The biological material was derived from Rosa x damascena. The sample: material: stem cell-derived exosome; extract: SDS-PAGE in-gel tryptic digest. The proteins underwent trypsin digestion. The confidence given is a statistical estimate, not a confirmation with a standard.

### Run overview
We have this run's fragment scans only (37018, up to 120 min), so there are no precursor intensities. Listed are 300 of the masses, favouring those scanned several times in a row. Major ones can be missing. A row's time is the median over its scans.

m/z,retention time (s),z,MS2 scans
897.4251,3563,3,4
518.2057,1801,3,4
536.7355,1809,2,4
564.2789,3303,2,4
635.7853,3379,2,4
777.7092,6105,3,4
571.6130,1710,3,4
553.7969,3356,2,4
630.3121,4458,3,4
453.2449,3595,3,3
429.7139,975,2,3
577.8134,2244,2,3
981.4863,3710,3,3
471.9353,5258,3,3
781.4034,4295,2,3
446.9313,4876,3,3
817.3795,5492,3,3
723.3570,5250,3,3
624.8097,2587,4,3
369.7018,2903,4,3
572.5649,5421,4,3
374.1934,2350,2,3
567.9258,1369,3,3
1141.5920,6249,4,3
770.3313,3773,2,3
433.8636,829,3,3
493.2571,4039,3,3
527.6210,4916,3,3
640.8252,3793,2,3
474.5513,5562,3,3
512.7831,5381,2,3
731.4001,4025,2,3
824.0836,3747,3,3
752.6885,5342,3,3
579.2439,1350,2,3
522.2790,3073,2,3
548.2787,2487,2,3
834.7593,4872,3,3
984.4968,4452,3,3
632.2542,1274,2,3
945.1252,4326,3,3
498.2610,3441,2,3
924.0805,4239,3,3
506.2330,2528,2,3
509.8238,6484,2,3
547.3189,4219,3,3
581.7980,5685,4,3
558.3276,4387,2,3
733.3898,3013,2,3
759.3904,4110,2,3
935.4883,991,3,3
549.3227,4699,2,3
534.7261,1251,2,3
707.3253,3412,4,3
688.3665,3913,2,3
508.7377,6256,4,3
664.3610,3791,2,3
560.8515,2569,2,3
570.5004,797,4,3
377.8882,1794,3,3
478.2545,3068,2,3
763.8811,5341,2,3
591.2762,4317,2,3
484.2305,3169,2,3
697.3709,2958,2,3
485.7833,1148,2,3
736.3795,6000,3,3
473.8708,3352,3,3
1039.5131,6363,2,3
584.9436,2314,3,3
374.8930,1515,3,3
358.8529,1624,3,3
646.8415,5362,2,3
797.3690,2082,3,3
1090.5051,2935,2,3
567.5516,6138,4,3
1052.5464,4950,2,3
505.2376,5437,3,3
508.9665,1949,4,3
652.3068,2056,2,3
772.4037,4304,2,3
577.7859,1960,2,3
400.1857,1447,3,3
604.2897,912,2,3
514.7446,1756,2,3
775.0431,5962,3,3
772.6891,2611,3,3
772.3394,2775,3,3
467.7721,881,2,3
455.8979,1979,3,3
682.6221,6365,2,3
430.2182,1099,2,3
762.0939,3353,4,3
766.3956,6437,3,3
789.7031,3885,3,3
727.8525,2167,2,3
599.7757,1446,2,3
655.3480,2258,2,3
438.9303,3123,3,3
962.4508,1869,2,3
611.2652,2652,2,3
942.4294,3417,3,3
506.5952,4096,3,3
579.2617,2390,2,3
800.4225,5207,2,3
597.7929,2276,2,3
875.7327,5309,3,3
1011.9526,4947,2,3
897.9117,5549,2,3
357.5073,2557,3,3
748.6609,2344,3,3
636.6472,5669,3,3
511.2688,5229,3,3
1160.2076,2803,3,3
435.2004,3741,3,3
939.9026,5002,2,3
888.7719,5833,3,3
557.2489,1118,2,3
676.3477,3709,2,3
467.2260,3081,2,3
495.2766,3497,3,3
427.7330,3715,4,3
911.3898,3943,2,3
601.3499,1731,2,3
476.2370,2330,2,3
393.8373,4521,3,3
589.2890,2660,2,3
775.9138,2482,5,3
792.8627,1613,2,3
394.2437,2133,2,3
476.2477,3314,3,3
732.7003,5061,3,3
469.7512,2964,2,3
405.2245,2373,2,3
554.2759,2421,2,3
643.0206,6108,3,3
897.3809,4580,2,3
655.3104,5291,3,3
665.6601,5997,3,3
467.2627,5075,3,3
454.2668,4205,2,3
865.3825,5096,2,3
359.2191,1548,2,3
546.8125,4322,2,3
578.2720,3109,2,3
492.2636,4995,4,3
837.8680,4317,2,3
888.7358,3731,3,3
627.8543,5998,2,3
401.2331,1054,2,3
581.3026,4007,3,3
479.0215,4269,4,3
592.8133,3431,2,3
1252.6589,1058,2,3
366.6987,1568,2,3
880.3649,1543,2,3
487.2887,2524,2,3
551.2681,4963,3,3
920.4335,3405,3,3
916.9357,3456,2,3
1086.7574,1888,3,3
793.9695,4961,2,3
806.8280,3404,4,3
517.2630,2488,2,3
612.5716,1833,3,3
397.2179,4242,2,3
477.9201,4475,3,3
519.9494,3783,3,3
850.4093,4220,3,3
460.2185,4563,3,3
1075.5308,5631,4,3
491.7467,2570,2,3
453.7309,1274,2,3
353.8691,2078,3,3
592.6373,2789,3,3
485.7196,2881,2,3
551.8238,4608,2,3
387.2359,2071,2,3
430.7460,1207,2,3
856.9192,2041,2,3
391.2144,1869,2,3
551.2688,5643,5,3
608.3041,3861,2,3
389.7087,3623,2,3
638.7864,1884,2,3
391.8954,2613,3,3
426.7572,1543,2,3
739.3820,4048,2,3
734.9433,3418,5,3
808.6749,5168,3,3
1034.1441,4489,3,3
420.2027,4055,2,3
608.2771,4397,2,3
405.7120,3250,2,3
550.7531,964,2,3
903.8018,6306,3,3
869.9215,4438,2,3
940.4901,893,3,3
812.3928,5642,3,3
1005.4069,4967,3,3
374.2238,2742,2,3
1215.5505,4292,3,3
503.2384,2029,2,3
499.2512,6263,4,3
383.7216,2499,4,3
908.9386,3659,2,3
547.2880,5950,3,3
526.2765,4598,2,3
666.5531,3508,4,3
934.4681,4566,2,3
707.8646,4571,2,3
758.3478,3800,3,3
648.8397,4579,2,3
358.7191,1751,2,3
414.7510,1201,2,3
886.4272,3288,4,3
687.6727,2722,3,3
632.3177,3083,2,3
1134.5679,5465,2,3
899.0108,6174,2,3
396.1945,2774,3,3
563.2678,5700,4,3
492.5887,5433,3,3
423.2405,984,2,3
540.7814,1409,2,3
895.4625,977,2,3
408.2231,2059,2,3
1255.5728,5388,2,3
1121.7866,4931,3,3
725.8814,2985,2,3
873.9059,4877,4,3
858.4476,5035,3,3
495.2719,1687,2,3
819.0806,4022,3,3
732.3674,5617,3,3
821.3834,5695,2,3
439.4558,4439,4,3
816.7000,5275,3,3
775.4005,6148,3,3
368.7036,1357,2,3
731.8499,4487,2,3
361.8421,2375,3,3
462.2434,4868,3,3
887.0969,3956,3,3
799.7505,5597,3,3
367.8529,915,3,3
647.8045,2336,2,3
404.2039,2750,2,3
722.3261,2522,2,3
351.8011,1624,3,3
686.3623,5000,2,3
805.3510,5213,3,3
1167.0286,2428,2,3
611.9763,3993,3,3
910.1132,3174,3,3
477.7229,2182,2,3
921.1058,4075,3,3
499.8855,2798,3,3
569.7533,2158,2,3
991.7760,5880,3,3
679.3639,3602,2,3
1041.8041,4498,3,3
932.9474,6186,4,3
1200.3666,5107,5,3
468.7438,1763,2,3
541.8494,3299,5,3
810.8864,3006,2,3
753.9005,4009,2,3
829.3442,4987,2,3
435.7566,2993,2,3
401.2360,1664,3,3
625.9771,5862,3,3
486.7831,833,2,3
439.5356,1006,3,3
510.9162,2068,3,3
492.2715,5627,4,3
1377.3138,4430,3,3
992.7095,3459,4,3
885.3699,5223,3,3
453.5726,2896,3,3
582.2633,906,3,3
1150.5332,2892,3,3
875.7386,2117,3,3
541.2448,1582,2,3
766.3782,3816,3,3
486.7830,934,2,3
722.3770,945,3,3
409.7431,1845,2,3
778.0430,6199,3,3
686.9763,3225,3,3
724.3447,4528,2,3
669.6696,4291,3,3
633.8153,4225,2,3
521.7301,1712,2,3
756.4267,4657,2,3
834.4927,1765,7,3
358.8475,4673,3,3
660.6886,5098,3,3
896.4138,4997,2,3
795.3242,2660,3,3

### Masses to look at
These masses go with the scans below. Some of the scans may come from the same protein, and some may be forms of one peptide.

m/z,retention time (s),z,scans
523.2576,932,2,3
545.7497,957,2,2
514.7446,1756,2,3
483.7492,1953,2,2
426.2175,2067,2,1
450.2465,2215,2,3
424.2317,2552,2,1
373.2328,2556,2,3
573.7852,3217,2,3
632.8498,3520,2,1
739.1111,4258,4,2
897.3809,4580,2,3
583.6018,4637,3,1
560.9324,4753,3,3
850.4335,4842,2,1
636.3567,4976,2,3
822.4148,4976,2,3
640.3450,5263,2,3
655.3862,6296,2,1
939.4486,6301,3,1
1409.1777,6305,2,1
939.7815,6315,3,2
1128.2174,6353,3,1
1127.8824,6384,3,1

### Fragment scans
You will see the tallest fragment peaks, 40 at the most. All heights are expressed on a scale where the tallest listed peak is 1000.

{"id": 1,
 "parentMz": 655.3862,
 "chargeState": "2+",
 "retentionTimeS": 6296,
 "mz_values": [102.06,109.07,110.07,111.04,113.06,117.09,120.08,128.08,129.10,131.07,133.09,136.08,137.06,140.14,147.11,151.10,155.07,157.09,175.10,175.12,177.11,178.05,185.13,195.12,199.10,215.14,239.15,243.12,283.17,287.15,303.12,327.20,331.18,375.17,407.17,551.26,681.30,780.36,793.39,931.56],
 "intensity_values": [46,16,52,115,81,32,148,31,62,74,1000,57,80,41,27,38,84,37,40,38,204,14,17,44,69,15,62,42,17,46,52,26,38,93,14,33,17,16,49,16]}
Proposed sequence: unassigned

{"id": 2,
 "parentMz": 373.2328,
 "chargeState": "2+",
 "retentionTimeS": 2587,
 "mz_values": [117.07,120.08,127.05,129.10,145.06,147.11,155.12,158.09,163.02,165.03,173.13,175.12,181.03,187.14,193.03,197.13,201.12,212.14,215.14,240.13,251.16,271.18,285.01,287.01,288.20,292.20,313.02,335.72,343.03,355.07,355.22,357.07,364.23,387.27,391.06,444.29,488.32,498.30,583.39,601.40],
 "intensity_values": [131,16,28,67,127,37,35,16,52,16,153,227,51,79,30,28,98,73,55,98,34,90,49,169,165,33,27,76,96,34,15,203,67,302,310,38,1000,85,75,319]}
Proposed sequence: GSLTVLR (firm, 99%)
From: Alpha-mannosidase (RchiOBHm_Chr7g0188771, A0A2P6P4J9, Rosa chinensis)
Marked peaks: 488.32: y4; 601.40: y5; 387.27: y3; 175.12: y1; 288.20: y2; 173.13: int SL-CO; 117.07: a2; 145.06: b2; 240.13: b3-H2O; 201.12: int SL; 271.18: y2-NH3; 187.14: int LT-CO; 335.72: y6-H2O++; 583.39: y5-H2O; 364.23: p-H2O++; 215.14: int LT; 292.20: y5-H2O++; 127.05: b2-H2O; 197.13: int LT-H2O; 158.09: y1-NH3

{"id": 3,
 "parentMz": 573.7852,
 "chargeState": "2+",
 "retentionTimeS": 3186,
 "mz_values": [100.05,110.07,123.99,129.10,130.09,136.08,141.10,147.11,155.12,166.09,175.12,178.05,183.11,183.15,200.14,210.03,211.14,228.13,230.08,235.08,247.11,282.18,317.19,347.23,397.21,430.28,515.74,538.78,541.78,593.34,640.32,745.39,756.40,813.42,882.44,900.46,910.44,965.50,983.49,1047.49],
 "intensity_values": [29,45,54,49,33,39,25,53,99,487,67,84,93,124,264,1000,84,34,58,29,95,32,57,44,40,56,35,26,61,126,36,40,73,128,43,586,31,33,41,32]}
Proposed sequence: VM[+15.9949]SGYYLAAR (firm, 99%)
From: Alpha-mannosidase (RchiOBHm_Chr7g0188771, A0A2P6P4J9, Rosa chinensis)
Marked peaks: 900.46: y8; 813.42: y7; 593.34: y5; 247.11: b2; 183.11: b2-CH4SO; 756.40: y6; 175.12: y1; 541.78: p-CH4SO++; 317.19: y3; 430.28: y4; 882.44: y8-H2O; 983.49: y9-CH4SO; 136.08: imm. Y; 515.74: y9-NH3++; 1047.49: y9

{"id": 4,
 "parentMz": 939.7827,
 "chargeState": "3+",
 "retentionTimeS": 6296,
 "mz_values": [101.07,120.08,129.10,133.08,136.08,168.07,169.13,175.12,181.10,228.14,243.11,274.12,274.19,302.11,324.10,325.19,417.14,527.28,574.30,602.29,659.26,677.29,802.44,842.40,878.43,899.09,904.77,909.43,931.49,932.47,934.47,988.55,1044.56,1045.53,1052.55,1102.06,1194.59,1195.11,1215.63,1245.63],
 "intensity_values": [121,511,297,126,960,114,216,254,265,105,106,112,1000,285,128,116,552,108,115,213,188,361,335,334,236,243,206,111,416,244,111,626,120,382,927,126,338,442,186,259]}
Proposed sequence: DWDLEVNQPVAGNYYPINLGM[+15.9949]YTK with an M+1 precursor (good, 85%)
From: Alpha-mannosidase (RchiOBHm_Chr7g0188771, A0A2P6P4J9, Rosa chinensis)
Marked peaks: 136.08: imm. Y; 1052.55: y9; 988.55: y9-CH4SO; 417.14: b3; 842.40: y7; 129.10: y1-H2O; 302.11: b2; 602.29: int PVAGNY; 659.26: b5; 1215.63: y10; 101.07: imm. Q; 325.19: int QPV; 274.12: a2; 243.11: int AGN; 228.14: int VAG

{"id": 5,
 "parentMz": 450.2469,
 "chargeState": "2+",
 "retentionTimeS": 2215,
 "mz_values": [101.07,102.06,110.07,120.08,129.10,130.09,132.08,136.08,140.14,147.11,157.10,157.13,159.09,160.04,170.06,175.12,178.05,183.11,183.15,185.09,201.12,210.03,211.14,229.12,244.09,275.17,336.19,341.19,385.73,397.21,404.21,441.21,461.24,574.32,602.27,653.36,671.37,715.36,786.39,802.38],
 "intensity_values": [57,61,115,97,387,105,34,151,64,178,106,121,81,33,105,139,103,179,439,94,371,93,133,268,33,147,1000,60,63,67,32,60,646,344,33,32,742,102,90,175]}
Proposed sequence: LDPIGEGAK (good, 85%); IDPLGEGAK (speculative, 10%)
The I/L forms fit the peaks equally well.
From: Alpha-mannosidase (RchiOBHm_Chr7g0188771, A0A2P6P4J9, Rosa chinensis)
Marked peaks, taking the likeliest candidate: 336.19: y7++; 671.37: y7; 461.24: y5; 183.15: int PI-CO; 129.10: y1-H2O; 201.12: a2; 574.32: y6; 229.12: b2; 147.11: y1; 275.17: y3; 211.14: int PI; 130.09: y1-NH3; 786.39: y8; 397.21: int PIGE; 102.06: imm. E; 244.09: int GEG; 653.36: y7-H2O; 404.21: y4

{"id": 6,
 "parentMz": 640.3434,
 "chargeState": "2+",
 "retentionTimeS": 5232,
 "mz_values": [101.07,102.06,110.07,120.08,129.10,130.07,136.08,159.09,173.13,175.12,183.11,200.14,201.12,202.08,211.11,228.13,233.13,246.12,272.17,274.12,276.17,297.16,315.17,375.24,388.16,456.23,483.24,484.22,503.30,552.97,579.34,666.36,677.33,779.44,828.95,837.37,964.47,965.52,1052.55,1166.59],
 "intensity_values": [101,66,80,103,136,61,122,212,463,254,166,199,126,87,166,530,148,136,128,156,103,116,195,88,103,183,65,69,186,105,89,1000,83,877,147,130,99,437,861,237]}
Proposed sequence: INSWIYQVTR (firm, 99%)
From: Alpha-mannosidase (RchiOBHm_Chr7g0188771, A0A2P6P4J9, Rosa chinensis)
Marked peaks: 666.36: y5; 779.44: y6; 1052.55: y8; 228.13: b2; 173.13: int VT-CO; 965.52: y7; 175.12: y1; 1166.59: y9; 159.09: imm. W; 200.14: a2; 315.17: b3; 503.30: y4; 211.11: b2-NH3; 183.11: int VT-H2O; 274.12: int SW; 246.12: int SW-CO; 201.12: int VT; 136.08: imm. Y; 297.16: b3-H2O; 276.17: y2; 388.16: int NSW; 101.07: imm. Q; 375.24: y3; 202.08: int NS; 484.22: b4-NH3; 483.24: b4-H2O

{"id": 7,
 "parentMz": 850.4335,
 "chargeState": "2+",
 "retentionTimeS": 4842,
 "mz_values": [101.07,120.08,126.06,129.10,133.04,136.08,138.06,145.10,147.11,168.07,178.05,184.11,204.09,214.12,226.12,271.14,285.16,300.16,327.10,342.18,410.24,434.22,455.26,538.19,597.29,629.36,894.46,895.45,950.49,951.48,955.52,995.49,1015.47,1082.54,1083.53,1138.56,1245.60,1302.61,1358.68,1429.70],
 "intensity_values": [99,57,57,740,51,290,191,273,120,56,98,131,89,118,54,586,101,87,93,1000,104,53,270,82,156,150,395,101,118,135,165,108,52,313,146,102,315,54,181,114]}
Proposed sequence: [+57.0215]-VNALYSTPSIYTDAK (speculative, 35%); [+57.0215]-VNALYSTPSLYTDAK (speculative, 35%)
The I/L forms fit the peaks equally well.
From: Alpha-mannosidase (RchiOBHm_Chr7g0188771, A0A2P6P4J9, Rosa chinensis), if the peptide is right
Marked peaks, taking the likeliest candidate: 342.18: b3; 129.10: a1; 271.14: b2; 894.46: y8; 1245.60: y11; 1082.54: y10; 136.08: imm. Y; 455.26: b4; 1358.68: y12; 597.29: y5; 147.11: y1; 995.49: y9; 434.22: y4

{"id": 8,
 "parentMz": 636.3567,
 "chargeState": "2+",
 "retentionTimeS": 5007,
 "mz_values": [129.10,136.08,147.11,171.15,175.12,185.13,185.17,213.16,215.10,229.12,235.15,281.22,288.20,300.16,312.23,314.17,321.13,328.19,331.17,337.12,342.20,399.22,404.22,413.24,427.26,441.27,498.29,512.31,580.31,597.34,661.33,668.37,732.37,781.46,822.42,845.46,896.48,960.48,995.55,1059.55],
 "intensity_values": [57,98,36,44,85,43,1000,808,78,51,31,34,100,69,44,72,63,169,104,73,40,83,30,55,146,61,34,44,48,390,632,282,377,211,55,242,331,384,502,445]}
Proposed sequence: LVVDLAPM[+15.9949]EIR (firm, 99%)
From: Alpha-mannosidase (RchiOBHm_Chr7g0188771, A0A2P6P4J9, Rosa chinensis)
Marked peaks: 185.17: a2; 213.16: b2; 661.33: y5; 995.55: y9-CH4SO; 1059.55: y9; 597.34: y5-CH4SO; 960.48: y8; 732.37: y6; 896.48: y8-CH4SO; 668.37: y6-CH4SO; 845.46: y7; 781.46: y7-CH4SO; 328.19: int VDL; 427.26: b4; 331.17: y5++; 288.20: y2; 175.12: y1; 399.22: int VDLA; 215.10: int VD; 314.17: int VVD; 300.16: int DLA; 229.12: int DL; 312.23: b3; 185.13: int LA

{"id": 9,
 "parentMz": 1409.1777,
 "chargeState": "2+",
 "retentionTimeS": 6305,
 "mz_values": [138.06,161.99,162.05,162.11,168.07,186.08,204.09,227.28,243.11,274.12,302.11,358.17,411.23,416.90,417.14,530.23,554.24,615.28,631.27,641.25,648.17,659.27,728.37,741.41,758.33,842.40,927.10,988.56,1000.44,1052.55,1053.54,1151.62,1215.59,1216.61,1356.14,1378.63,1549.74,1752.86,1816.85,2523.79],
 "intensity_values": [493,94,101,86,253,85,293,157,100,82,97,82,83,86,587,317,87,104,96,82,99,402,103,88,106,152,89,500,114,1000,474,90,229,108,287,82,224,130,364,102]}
Proposed sequence: DWDLEVNQPVAGNYYPINLGM[+15.9949]YTK with an M+1 precursor (good, 90%)
From: Alpha-mannosidase (RchiOBHm_Chr7g0188771, A0A2P6P4J9, Rosa chinensis)
Marked peaks: 1052.55: y9; 417.14: b3; 659.27: b5; 530.23: b4; 1215.59: y10; 1549.74: y13; 842.40: y7; 1000.44: b8; 758.33: b6; 615.28: y5; 728.37: y6; 243.11: int NQ; 302.11: b2; 631.27: a5; 1151.62: y10-CH4SO; 411.23: y3; 274.12: a2; 641.25: b5-H2O

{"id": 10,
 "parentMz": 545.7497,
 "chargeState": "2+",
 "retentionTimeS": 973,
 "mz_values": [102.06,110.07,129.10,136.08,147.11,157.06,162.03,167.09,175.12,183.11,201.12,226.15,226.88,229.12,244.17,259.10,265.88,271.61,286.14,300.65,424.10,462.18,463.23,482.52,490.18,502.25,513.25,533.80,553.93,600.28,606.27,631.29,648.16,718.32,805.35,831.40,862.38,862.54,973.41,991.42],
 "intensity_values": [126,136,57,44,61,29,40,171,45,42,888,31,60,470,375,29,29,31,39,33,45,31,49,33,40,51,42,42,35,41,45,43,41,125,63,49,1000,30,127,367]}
Proposed sequence: VEGSSEEEPK (firm, 99%)
From: Alpha-mannosidase (RchiOBHm_Chr7g0188771, A0A2P6P4J9, Rosa chinensis)
Marked peaks: 862.38: y8; 201.12: a2; 229.12: b2; 244.17: y2; 991.42: y9; 973.41: y9-H2O; 102.06: imm. E; 718.32: y6; 805.35: y7; 147.11: y1; 129.10: y1-H2O; 502.25: y4; 631.29: y5; 286.14: b3; 226.15: y2-H2O

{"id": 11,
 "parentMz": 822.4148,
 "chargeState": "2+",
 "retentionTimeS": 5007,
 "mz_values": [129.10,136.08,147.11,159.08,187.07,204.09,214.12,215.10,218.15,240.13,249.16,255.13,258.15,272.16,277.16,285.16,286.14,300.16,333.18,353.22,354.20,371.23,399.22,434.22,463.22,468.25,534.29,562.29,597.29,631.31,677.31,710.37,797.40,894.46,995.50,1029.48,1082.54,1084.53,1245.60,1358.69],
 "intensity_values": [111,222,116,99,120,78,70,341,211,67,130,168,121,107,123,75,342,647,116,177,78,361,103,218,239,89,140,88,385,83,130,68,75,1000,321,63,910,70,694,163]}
Proposed sequence: VN[+0.9840]ALYSTPSIYTDAK (tentative, 50%); VN[+0.9840]ALYSTPSLYTDAK (tentative, 50%)
The I/L forms fit the peaks equally well.
From: Alpha-mannosidase (RchiOBHm_Chr7g0188771, A0A2P6P4J9, Rosa chinensis)
Marked peaks, taking the likeliest candidate: 894.46: y8; 1082.54: y10; 1245.60: y11; 300.16: int N[+0.9840]AL; 597.29: y5; 371.23: a4; 286.14: b3; 215.10: b2; 995.50: y9; 463.22: int N[+0.9840]ALY; 136.08: imm. Y; 434.22: y4; 218.15: y2; 1358.69: y12; 534.29: a5; 249.16: int LY-CO; 677.31: int PSIYTD; 277.16: int LY; 258.15: a3; 187.07: int N[+0.9840]A; 333.18: y3; 147.11: y1; 129.10: y1-H2O; 399.22: b4; 159.08: int N[+0.9840]A-CO; 562.29: b5; 631.31: b6-H2O; 797.40: y7; 710.37: y6

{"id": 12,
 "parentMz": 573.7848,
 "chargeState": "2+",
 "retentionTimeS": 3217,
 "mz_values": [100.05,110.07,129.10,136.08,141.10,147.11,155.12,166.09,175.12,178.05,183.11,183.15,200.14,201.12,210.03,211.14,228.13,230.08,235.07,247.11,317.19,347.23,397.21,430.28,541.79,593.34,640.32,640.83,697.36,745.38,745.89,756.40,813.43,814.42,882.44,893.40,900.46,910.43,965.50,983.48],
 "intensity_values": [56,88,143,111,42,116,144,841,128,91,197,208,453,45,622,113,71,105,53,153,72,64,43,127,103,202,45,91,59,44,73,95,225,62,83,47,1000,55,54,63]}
The same precursor as scan 3. Shared peaks include scan 3's b2, y1, y3, y4, y5, y6, y7 and y8.
Proposed sequence: VM[+15.9949]SGYYLAAR (firm, 99%)
From: Alpha-mannosidase (RchiOBHm_Chr7g0188771, A0A2P6P4J9, Rosa chinensis)
Marked peaks: 900.46: y8; 813.43: y7; 593.34: y5; 183.11: b2-CH4SO; 247.11: b2; 175.12: y1; 430.28: y4; 136.08: imm. Y; 541.79: p-CH4SO++; 756.40: y6; 882.44: y8-H2O; 317.19: y3

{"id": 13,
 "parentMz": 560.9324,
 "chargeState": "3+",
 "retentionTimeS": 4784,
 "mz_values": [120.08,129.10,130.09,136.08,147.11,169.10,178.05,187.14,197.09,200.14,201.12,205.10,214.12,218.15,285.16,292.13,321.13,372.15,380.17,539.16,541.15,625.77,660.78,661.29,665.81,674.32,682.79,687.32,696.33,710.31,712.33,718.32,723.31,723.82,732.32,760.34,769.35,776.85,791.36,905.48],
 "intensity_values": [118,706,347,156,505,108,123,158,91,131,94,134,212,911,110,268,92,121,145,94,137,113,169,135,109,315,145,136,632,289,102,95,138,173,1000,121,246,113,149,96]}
Proposed sequence: VNALYSTPSIYTDAK + a calcium ion in place of two protons (+37.947 Da) (site open) (speculative, 20%); VNALYSTPSLYTDAK, carrying a calcium ion in place of two protons (+37.947 Da) at an undetermined site (speculative, 20%)
The I/L forms fit the peaks equally well.
From: Alpha-mannosidase (RchiOBHm_Chr7g0188771, A0A2P6P4J9, Rosa chinensis), if the peptide is right
Marked peaks, taking the likeliest candidate: 218.15: y2; 129.10: y1-H2O; 147.11: y1; 130.09: y1-NH3; 214.12: b2; 136.08: imm. Y; 791.36: y14++; 200.14: y2-H2O; 285.16: b3; 201.12: y2-NH3; 197.09: b2-NH3

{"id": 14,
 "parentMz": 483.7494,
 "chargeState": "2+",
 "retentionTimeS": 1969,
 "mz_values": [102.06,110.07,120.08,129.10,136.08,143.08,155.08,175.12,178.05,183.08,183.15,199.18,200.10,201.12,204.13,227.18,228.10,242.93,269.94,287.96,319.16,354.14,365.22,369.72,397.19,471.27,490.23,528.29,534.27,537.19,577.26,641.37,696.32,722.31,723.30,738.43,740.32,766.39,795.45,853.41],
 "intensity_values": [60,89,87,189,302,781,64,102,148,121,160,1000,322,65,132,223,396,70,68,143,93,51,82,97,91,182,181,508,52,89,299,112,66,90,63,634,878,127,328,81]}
Proposed sequence: LIYSGNDGK (firm, 99%)
From: Alpha-mannosidase (RchiOBHm_Chr7g0188771, A0A2P6P4J9, Rosa chinensis)
Marked peaks: 199.18: a2; 740.32: y7; 136.08: imm. Y; 577.26: y6; 227.18: b2; 129.10: y1-H2O; 490.23: y5; 204.13: y2; 319.16: y3; 722.31: y7-H2O; 853.41: y8; 723.30: y7-NH3

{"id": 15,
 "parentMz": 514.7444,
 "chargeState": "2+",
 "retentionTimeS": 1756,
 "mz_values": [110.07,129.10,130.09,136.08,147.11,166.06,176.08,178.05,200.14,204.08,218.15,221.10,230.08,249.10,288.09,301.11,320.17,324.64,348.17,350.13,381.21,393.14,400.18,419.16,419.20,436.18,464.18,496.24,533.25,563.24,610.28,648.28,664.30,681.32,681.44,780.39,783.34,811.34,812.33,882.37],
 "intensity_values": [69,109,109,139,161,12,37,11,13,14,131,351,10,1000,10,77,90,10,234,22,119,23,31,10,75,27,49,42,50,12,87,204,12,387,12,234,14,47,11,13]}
Proposed sequence: [-17.0265]-QHVANDYAK (firm, 99%)
From: Alpha-mannosidase (RchiOBHm_Chr7g0188771, A0A2P6P4J9, Rosa chinensis)
Marked peaks: 249.10: b2; 681.32: y6; 221.10: a2; 780.39: y7; 348.17: b3; 648.28: b6; 147.11: y1; 136.08: imm. Y; 218.15: y2; 381.21: y3; 129.10: y1-H2O; 130.09: y1-NH3; 320.17: a3; 610.28: y5; 301.11: int AND; 419.20: b4; 110.07: imm. H; 533.25: b5; 464.18: int ANDY; 811.34: b7; 496.24: y4; 400.18: int VAND; 393.14: int NDY; 350.13: int DYA; 783.34: a7; 200.14: y2-H2O; 882.37: b8; 664.30: y6-NH3; 230.08: int ND; 324.64: b6++

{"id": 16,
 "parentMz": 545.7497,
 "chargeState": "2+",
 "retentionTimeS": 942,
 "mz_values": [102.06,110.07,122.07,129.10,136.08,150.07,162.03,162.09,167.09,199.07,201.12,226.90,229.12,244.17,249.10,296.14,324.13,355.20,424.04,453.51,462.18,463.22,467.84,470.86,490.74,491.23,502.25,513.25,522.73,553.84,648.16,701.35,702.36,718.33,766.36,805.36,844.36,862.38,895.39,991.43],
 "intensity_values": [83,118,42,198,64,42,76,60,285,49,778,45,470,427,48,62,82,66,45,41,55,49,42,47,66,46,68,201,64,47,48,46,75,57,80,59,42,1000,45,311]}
The same precursor as scan 10. The peaks in common include that scan's b2, y2, y4, y6, y7, y8 and y9.
Proposed sequence: VEGSSEEEPK (firm, 99%)
From: Alpha-mannosidase (RchiOBHm_Chr7g0188771, A0A2P6P4J9, Rosa chinensis)
Marked peaks: 862.38: y8; 201.12: a2; 229.12: b2; 244.17: y2; 991.43: y9; 129.10: y1-H2O; 102.06: imm. E; 502.25: y4; 355.20: y3-H2O; 805.36: y7; 718.33: y6; 844.36: y8-H2O

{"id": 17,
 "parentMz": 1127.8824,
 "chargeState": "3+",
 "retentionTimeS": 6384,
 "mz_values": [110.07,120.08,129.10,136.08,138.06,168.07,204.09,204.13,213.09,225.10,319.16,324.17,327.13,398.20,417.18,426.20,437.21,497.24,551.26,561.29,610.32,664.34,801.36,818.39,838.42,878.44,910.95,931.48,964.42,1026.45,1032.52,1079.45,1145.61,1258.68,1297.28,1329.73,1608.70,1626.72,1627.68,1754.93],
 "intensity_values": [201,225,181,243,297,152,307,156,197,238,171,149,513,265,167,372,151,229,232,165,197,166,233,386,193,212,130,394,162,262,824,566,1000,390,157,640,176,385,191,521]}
Proposed sequence: SHVTTFSGM[+15.9949]DPSYSLPDNVAILTIQELEDGK with an M+1 precursor (good, 90%)
From: Alpha-mannosidase (RchiOBHm_Chr7g0188771, A0A2P6P4J9, Rosa chinensis)
Marked peaks: 1145.61: y10; 1032.52: y9; 1329.73: y12; 1079.45: b10; 1754.93: y16; 327.13: int PDN; 931.48: y8; 1258.68: y11; 818.39: y7; 1626.72: b15; 426.20: int PDNV; 1026.45: b19++; 136.08: imm. Y; 225.10: b2; 801.36: y7-NH3; 497.24: int PDNVA; 120.08: imm. F; 110.07: imm. H; 213.09: int DP; 610.32: int PDNVAI; 129.10: y1-H2O; 1608.70: b15-H2O; 319.16: y3; 561.29: y5; 964.42: b9; 204.13: y2; 324.17: b3

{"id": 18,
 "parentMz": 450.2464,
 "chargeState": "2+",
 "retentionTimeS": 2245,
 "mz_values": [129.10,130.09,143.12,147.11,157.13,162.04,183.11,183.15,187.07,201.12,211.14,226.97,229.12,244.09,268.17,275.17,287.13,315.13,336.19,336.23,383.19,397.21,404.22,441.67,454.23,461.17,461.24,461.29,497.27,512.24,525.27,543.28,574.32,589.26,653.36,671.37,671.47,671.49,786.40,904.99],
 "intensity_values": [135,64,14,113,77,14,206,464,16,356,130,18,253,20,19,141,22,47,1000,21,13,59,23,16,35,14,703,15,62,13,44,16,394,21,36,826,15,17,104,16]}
The same precursor as scan 5. Recurring here: scan 5's y1, y3, y4, y5, y6, y7, y7++ and y8.
Proposed sequence: LDPIGEGAK (good, 85%); IDPLGEGAK (speculative, 10%)
The I/L forms fit the peaks equally well.
From: Alpha-mannosidase (RchiOBHm_Chr7g0188771, A0A2P6P4J9, Rosa chinensis)
Marked peaks, taking the likeliest candidate: 336.19: y7++; 671.37: y7; 461.24: y5; 183.15: int PI-CO; 574.32: y6; 201.12: a2; 229.12: b2; 275.17: y3; 129.10: y1-H2O; 211.14: int PI; 147.11: y1; 786.40: y8; 130.09: y1-NH3; 397.21: int PIGE; 315.13: int GEGA; 525.27: int PIGEGA; 653.36: y7-H2O; 454.23: int PIGEG; 404.22: y4; 244.09: int GEG; 268.17: int PIG; 187.07: int GE; 383.19: int DPIG

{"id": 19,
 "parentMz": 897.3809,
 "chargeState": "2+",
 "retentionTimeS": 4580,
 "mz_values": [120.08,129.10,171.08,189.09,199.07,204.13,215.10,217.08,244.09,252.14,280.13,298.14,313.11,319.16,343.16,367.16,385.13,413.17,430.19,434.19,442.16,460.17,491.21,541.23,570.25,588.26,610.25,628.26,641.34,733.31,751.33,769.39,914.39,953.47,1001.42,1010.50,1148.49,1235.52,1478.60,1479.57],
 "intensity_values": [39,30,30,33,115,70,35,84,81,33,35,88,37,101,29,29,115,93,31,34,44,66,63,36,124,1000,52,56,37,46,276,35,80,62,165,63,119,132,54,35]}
Proposed sequence: ESVDQSFSYYPGDDGK (firm, 99%)
From: Alpha-mannosidase (RchiOBHm_Chr7g0188771, A0A2P6P4J9, Rosa chinensis)
Marked peaks: 588.26: y6; 751.33: y7; 1001.42: y9; 1235.52: y11; 570.25: y6-H2O; 1148.49: y10; 199.07: b2-H2O; 385.13: int PGDD; 319.16: y3; 413.17: b4-H2O; 298.14: b3-H2O; 217.08: b2; 244.09: int DQ; 914.39: y8; 204.13: y2; 491.21: y5; 628.26: b6-H2O; 1478.60: y13; 733.31: y7-H2O; 442.16: int PGDDG; 120.08: imm. F; 541.23: b5-H2O; 215.10: int VD; 434.19: y4; 189.09: a2; 430.19: int SVDQ; 129.10: y1-H2O; 343.16: int VDQ

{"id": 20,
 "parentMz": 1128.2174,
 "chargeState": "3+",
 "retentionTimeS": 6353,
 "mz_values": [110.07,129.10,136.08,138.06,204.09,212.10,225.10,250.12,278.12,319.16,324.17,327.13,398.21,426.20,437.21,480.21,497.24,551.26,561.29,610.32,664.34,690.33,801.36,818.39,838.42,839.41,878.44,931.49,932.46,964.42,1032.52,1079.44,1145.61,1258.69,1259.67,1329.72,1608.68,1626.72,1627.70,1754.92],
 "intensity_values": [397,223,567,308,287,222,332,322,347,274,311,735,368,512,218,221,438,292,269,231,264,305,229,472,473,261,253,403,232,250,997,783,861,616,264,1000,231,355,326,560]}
Proposed sequence: SHVTTFSGM[+15.9949]DPSYSLPDNVAILTIQELEDGK with an M+2 precursor (good, 90%)
From: Alpha-mannosidase (RchiOBHm_Chr7g0188771, A0A2P6P4J9, Rosa chinensis)
Marked peaks: 1329.72: y12; 1032.52: y9; 1145.61: y10; 1079.44: b10; 327.13: int PDN; 1258.69: y11; 136.08: imm. Y; 1754.92: y16; 426.20: int PDNV; 818.39: y7; 497.24: int PDNVA; 110.07: imm. H; 1626.72: b15; 225.10: b2; 324.17: b3; 690.33: y6; 319.16: y3; 561.29: y5; 964.42: b9; 610.32: int PDNVAI; 801.36: y7-NH3; 129.10: y1-H2O

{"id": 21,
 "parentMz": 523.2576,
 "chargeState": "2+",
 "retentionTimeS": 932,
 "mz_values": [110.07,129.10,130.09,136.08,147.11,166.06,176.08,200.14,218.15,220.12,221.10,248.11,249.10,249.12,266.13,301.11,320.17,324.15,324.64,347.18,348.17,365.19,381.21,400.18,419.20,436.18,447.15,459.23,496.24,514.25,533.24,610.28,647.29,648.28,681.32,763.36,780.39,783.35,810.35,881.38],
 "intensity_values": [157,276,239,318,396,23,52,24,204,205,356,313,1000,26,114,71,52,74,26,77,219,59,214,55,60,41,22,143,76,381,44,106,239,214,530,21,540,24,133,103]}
Against scan 15, this peptide measures about 17.03 Da heavier. Shared peaks include that scan's y1, y2, y3, y4, y5, y6 and y7. Moved by the same mass: that scan's b2 to 266.13, b3 to 365.19.
Proposed sequence: QHVANDYAK (firm, 99%)
From: Alpha-mannosidase (RchiOBHm_Chr7g0188771, A0A2P6P4J9, Rosa chinensis)
Marked peaks: 249.10: b2-NH3; 780.39: y7; 681.32: y6; 147.11: y1; 514.25: p-H2O++; 136.08: imm. Y; 248.11: b2-H2O; 129.10: y1-H2O; 130.09: y1-NH3; 647.29: b6-H2O; 348.17: b3-NH3; 381.21: y3; 648.28: b6-NH3; 218.15: y2; 110.07: imm. H; 459.23: y8++; 810.35: b7-H2O; 266.13: b2; 610.28: y5; 881.38: b8-H2O; 347.18: b3-H2O; 496.24: y4; 324.15: b6-H2O++; 301.11: int AND; 419.20: b4-NH3; 365.19: b3; 400.18: int VAND; 533.24: b5-NH3; 324.64: b6-NH3++; 200.14: y2-H2O; 763.36: y7-NH3

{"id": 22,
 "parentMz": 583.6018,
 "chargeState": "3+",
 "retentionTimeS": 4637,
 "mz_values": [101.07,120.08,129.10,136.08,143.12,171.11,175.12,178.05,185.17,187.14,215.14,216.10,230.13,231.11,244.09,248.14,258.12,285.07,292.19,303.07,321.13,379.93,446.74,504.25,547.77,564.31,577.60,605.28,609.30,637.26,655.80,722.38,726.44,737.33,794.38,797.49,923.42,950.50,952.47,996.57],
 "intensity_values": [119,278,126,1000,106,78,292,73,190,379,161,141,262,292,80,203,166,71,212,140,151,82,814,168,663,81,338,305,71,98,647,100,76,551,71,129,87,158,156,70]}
Proposed sequence: QFYTDSN[+0.9840]GRDFIER (firm, 99%)
From: Alpha-mannosidase (RchiOBHm_Chr7g0188771, A0A2P6P4J9, Rosa chinensis)
Marked peaks: 136.08: imm. Y; 446.74: y7++; 547.77: y9++; 655.80: y11++; 737.33: y12++; 577.60: p-H2O+++; 605.28: y10++; 175.12: y1; 120.08: imm. F; 248.14: a2; 504.25: y8++; 258.12: b2-H2O; 101.07: a1; 637.26: b5-H2O; 564.31: y4

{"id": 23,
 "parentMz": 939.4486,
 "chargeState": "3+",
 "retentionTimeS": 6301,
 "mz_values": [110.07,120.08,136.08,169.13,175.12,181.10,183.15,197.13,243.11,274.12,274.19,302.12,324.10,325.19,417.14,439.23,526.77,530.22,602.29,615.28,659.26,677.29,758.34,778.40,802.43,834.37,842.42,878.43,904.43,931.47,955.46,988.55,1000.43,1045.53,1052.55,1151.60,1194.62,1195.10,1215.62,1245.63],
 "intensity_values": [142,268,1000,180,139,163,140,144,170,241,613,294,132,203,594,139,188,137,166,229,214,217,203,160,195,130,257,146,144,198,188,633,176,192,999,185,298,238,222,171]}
Proposed sequence: DWDLEVNQPVAGNYYPINLGM[+15.9949]YTK (good, 90%)
From: Alpha-mannosidase (RchiOBHm_Chr7g0188771, A0A2P6P4J9, Rosa chinensis)
Marked peaks: 136.08: imm. Y; 1052.55: y9; 988.55: y9-CH4SO; 417.14: b3; 302.12: b2; 842.42: y7; 274.12: a2; 615.28: y5; 1215.62: y10; 659.26: b5; 758.34: b6; 325.19: int QPV; 526.77: y9++; 169.13: int PV-CO; 1000.43: b8; 243.11: int NQ; 602.29: int PVAGNY; 197.13: int PV; 439.23: int VNQP; 530.22: b4

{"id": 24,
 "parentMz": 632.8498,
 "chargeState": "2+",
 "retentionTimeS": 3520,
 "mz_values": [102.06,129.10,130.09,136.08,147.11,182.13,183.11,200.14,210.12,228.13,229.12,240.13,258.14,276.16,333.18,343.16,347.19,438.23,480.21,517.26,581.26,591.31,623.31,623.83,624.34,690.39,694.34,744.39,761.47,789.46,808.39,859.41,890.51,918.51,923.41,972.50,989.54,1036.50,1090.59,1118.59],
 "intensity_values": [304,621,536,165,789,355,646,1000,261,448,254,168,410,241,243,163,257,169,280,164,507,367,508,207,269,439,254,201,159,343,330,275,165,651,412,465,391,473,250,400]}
Proposed sequence: RLSIGYVEAEK (firm, 99%)
From: Alpha-mannosidase (RchiOBHm_Chr7g0188771, A0A2P6P4J9, Rosa chinensis)
Marked peaks: 147.11: y1; 918.51: b8; 129.10: y1-H2O; 130.09: y1-NH3; 690.39: b6; 258.14: y2-H2O; 1118.59: b10; 989.54: b9; 789.46: b7; 102.06: imm. E; 624.34: p-NH3++; 347.19: y3; 1090.59: a10; 276.16: y2; 136.08: imm. Y; 890.51: a8; 761.47: a7

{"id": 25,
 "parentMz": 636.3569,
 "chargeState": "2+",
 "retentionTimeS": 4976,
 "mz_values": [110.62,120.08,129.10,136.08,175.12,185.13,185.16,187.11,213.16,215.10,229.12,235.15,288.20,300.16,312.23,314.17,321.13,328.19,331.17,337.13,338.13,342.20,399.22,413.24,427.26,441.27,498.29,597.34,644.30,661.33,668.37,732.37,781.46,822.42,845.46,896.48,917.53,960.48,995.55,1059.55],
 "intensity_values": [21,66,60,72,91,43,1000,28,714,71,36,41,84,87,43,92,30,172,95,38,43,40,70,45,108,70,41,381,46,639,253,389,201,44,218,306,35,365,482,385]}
Same precursor as scan 8. The peaks in common include that scan's y1, y2, y5, y5++, y6, y7, y8 and y9.
Proposed sequence: LVVDLAPM[+15.9949]EIR (firm, 99%)
From: Alpha-mannosidase (RchiOBHm_Chr7g0188771, A0A2P6P4J9, Rosa chinensis)
Marked peaks: 185.16: a2; 213.16: b2; 661.33: y5; 995.55: y9-CH4SO; 732.37: y6; 1059.55: y9; 597.34: y5-CH4SO; 960.48: y8; 896.48: y8-CH4SO; 668.37: y6-CH4SO; 845.46: y7; 781.46: y7-CH4SO; 328.19: int VDL; 427.26: b4; 331.17: y5++; 314.17: int VVD; 175.12: y1; 300.16: int DLA; 288.20: y2; 215.10: int VD; 399.22: int VDLA; 644.30: y5-NH3; 312.23: b3; 185.13: int LA; 229.12: int DL; 187.11: int VD-CO

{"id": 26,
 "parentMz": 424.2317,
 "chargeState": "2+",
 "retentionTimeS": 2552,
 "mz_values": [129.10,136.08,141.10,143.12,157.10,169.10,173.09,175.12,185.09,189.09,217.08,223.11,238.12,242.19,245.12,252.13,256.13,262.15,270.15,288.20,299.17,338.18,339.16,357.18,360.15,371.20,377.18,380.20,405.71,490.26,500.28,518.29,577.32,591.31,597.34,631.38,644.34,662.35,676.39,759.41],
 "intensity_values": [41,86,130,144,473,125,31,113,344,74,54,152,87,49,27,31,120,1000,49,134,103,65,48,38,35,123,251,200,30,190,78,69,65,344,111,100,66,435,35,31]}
Proposed sequence: SEITELR (fair, 70%)
Marked peaks: 288.20: y2; 175.12: y1; 631.38: y5; 500.28: y4-H2O; 189.09: a2; 518.29: y4; 217.08: b2

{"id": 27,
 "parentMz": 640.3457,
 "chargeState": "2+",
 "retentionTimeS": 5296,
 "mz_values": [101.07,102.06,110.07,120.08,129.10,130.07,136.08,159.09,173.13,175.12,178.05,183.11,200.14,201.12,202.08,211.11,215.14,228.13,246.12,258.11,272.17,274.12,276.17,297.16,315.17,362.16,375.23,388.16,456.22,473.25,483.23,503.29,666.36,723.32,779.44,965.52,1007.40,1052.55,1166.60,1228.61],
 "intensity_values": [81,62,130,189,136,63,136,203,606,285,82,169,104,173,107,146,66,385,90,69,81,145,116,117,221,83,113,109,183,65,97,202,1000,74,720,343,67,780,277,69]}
The same precursor as scan 6. Recurring here: scan 6's y2, y3, y4, y5, y6, y7, y8 and y9.
Proposed sequence: INSWIYQVTR (firm, 99%)
From: Alpha-mannosidase (RchiOBHm_Chr7g0188771, A0A2P6P4J9, Rosa chinensis)
Marked peaks: 666.36: y5; 1052.55: y8; 779.44: y6; 173.13: int VT-CO; 228.13: b2; 965.52: y7; 175.12: y1; 1166.60: y9; 315.17: b3; 159.09: imm. W; 503.29: y4; 201.12: int VT; 183.11: int VT-H2O; 211.11: b2-NH3; 274.12: int SW; 136.08: imm. Y; 297.16: b3-H2O; 276.17: y2; 375.23: y3; 388.16: int NSW; 202.08: int NS; 200.14: a2; 483.23: b4-H2O; 246.12: int SW-CO; 101.07: imm. Q

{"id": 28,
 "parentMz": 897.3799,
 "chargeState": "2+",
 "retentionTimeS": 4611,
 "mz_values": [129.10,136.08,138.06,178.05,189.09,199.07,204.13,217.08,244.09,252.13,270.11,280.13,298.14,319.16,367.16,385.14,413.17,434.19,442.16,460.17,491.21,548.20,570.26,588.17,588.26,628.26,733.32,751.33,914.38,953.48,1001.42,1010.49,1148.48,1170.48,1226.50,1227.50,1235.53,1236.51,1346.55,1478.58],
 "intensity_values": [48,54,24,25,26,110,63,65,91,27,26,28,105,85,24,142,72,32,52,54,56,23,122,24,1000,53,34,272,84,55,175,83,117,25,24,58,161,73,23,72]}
The same precursor as scan 19. Shared peaks include that scan's y3, y4, y5, y6, y7, y9, y10 and y11.
Proposed sequence: ESVDQSFSYYPGDDGK (firm, 99%)
From: Alpha-mannosidase (RchiOBHm_Chr7g0188771, A0A2P6P4J9, Rosa chinensis)
Marked peaks: 588.26: y6; 751.33: y7; 1001.42: y9; 1235.53: y11; 385.14: int PGDD; 570.26: y6-H2O; 1148.48: y10; 199.07: b2-H2O; 298.14: b3-H2O; 244.09: int DQ; 319.16: y3; 413.17: b4-H2O; 217.08: b2; 204.13: y2; 491.21: y5; 136.08: imm. Y; 628.26: b6-H2O; 442.16: int PGDDG; 129.10: y1-H2O; 733.32: y7-H2O; 434.19: y4; 270.11: int PGD; 189.09: a2; 1346.55: y12-NH3

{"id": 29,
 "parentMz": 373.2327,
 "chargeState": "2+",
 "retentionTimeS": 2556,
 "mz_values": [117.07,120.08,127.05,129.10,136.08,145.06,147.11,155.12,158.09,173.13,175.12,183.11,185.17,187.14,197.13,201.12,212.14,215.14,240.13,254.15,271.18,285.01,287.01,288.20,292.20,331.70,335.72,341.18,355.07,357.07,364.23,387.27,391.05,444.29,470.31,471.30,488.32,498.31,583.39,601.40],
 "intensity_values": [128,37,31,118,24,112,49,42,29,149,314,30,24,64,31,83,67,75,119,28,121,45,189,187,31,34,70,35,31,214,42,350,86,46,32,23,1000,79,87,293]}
Same precursor as scan 2. Recurring here: scan 2's b2, y1, y2, y3, y4 and y5.
Proposed sequence: GSLTVLR (firm, 99%)
From: Alpha-mannosidase (RchiOBHm_Chr7g0188771, A0A2P6P4J9, Rosa chinensis)
Marked peaks: 488.32: y4; 387.27: y3; 175.12: y1; 601.40: y5; 288.20: y2; 173.13: int SL-CO; 117.07: a2; 271.18: y2-NH3; 240.13: b3-H2O; 145.06: b2; 583.39: y5-H2O; 201.12: int SL; 215.14: int LT; 335.72: y6-H2O++; 187.14: int LT-CO; 364.23: p-H2O++; 341.18: b4-H2O; 470.31: y4-H2O; 127.05: b2-H2O; 197.13: int LT-H2O; 292.20: y5-H2O++; 183.11: int SL-H2O; 158.09: y1-NH3

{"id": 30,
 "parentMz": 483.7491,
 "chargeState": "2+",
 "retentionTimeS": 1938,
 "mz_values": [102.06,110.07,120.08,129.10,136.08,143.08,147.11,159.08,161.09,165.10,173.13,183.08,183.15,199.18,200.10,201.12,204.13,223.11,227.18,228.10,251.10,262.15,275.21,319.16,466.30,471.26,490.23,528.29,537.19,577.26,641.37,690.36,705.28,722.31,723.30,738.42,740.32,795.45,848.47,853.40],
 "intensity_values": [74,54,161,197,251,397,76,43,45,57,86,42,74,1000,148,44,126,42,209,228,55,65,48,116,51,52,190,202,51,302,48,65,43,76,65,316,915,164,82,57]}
Same precursor as scan 14. The peaks in common include scan 14's b2, y2, y3, y5, y6, y7 and y8.
Proposed sequence: LIYSGNDGK (firm, 99%)
From: Alpha-mannosidase (RchiOBHm_Chr7g0188771, A0A2P6P4J9, Rosa chinensis)
Marked peaks: 199.18: a2; 740.32: y7; 577.26: y6; 136.08: imm. Y; 227.18: b2; 129.10: y1-H2O; 490.23: y5; 204.13: y2; 319.16: y3; 722.31: y7-H2O; 147.11: y1; 723.30: y7-NH3; 853.40: y8; 251.10: int YS; 223.11: int YS-CO

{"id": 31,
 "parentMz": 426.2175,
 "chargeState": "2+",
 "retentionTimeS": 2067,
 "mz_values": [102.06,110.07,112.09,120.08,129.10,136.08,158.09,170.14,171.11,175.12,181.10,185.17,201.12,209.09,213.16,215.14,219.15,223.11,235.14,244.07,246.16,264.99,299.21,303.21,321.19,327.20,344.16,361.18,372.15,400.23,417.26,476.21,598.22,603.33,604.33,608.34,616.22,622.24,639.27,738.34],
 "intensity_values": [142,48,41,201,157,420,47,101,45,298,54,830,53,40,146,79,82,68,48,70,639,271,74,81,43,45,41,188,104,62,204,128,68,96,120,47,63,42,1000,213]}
Proposed sequence: LVYDDAR (firm, 99%)
From: Alpha-mannosidase (RchiOBHm_Chr7g0188771, A0A2P6P4J9, Rosa chinensis)
Marked peaks: 639.27: y5; 185.17: a2; 246.16: y2; 136.08: imm. Y; 175.12: y1; 738.34: y6; 361.18: y3; 213.16: b2; 476.21: y4; 158.09: y1-NH3; 622.24: y5-NH3; 112.09: imm. R-NH3; 344.16: y3-NH3

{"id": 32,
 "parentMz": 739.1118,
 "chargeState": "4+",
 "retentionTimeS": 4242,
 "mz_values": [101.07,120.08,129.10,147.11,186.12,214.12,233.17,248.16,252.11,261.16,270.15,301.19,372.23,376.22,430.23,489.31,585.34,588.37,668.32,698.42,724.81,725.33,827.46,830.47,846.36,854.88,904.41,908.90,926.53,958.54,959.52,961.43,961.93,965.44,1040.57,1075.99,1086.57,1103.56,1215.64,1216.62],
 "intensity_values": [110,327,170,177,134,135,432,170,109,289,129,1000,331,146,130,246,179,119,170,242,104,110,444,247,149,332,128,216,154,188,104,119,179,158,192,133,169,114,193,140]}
Proposed sequence: none found

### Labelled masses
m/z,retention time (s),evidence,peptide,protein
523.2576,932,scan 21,QHVANDYAK,Alpha-mannosidase (A0A2P6P4J9)
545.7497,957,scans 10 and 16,VEGSSEEEPK,Alpha-mannosidase (A0A2P6P4J9)
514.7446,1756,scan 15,[-17.0265]-QHVANDYAK,Alpha-mannosidase (A0A2P6P4J9)
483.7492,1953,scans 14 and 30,LIYSGNDGK,Alpha-mannosidase (A0A2P6P4J9)
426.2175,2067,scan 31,LVYDDAR,Alpha-mannosidase (A0A2P6P4J9)
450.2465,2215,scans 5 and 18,LDPIGEGAK,Alpha-mannosidase (A0A2P6P4J9)
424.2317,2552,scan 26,SEITELR (uncertain),-
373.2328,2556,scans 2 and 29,GSLTVLR,Alpha-mannosidase (A0A2P6P4J9)
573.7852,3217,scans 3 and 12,VM[+15.9949]SGYYLAAR,Alpha-mannosidase (A0A2P6P4J9)
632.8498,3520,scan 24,RLSIGYVEAEK,Alpha-mannosidase (A0A2P6P4J9)
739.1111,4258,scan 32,not assigned,-
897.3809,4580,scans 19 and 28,ESVDQSFSYYPGDDGK,Alpha-mannosidase (A0A2P6P4J9)
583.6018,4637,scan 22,QFYTDSN[+0.9840]GRDFIER,Alpha-mannosidase (A0A2P6P4J9)
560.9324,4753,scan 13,VNALYSTPSIYTDAK with a calcium ion in place of two protons (+37.947 Da) (unlocalised) (only a guess),"Alpha-mannosidase (A0A2P6P4J9), if the peptide is right"
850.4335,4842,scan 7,[+57.0215]-VNALYSTPSIYTDAK (only a guess),"Alpha-mannosidase (A0A2P6P4J9), if the peptide is right"
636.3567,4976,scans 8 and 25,LVVDLAPM[+15.9949]EIR,Alpha-mannosidase (A0A2P6P4J9)
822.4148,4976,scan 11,VN[+0.9840]ALYSTPSIYTDAK (I or L uncertain),Alpha-mannosidase (A0A2P6P4J9)
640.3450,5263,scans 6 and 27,INSWIYQVTR,Alpha-mannosidase (A0A2P6P4J9)
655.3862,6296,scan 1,not assigned,-
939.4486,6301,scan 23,DWDLEVNQPVAGNYYPINLGM[+15.9949]YTK,Alpha-mannosidase (A0A2P6P4J9)
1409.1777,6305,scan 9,DWDLEVNQPVAGNYYPINLGM[+15.9949]YTK with an M+1 precursor,Alpha-mannosidase (A0A2P6P4J9)
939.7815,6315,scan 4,DWDLEVNQPVAGNYYPINLGM[+15.9949]YTK with an M+1 precursor,Alpha-mannosidase (A0A2P6P4J9)
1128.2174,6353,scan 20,SHVTTFSGM[+15.9949]DPSYSLPDNVAILTIQELEDGK with an M+2 precursor,Alpha-mannosidase (A0A2P6P4J9)
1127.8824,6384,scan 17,SHVTTFSGM[+15.9949]DPSYSLPDNVAILTIQELEDGK with an M+1 precursor,Alpha-mannosidase (A0A2P6P4J9)

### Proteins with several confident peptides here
- Scans 2, 3, 4, 5, 6, 8, 9, 10, 11, 12, 14, 15, 16, 17, 18, 19, 20, 21, 22, 23, 24, 25, 27, 28, 29, 30 and 31: 15 peptides of Alpha-mannosidase (RchiOBHm_Chr7g0188771, A0A2P6P4J9, Rosa chinensis). These scans cover residues 319-333, 374-383, 420-439, 609-617, 630-645, 674-680, 691-700, 740-753, 760-783, 815-821, 850-858, 886-916, 976-985 and 997-1007 of its 1013 residues. Scans 7 and 13 may belong here too.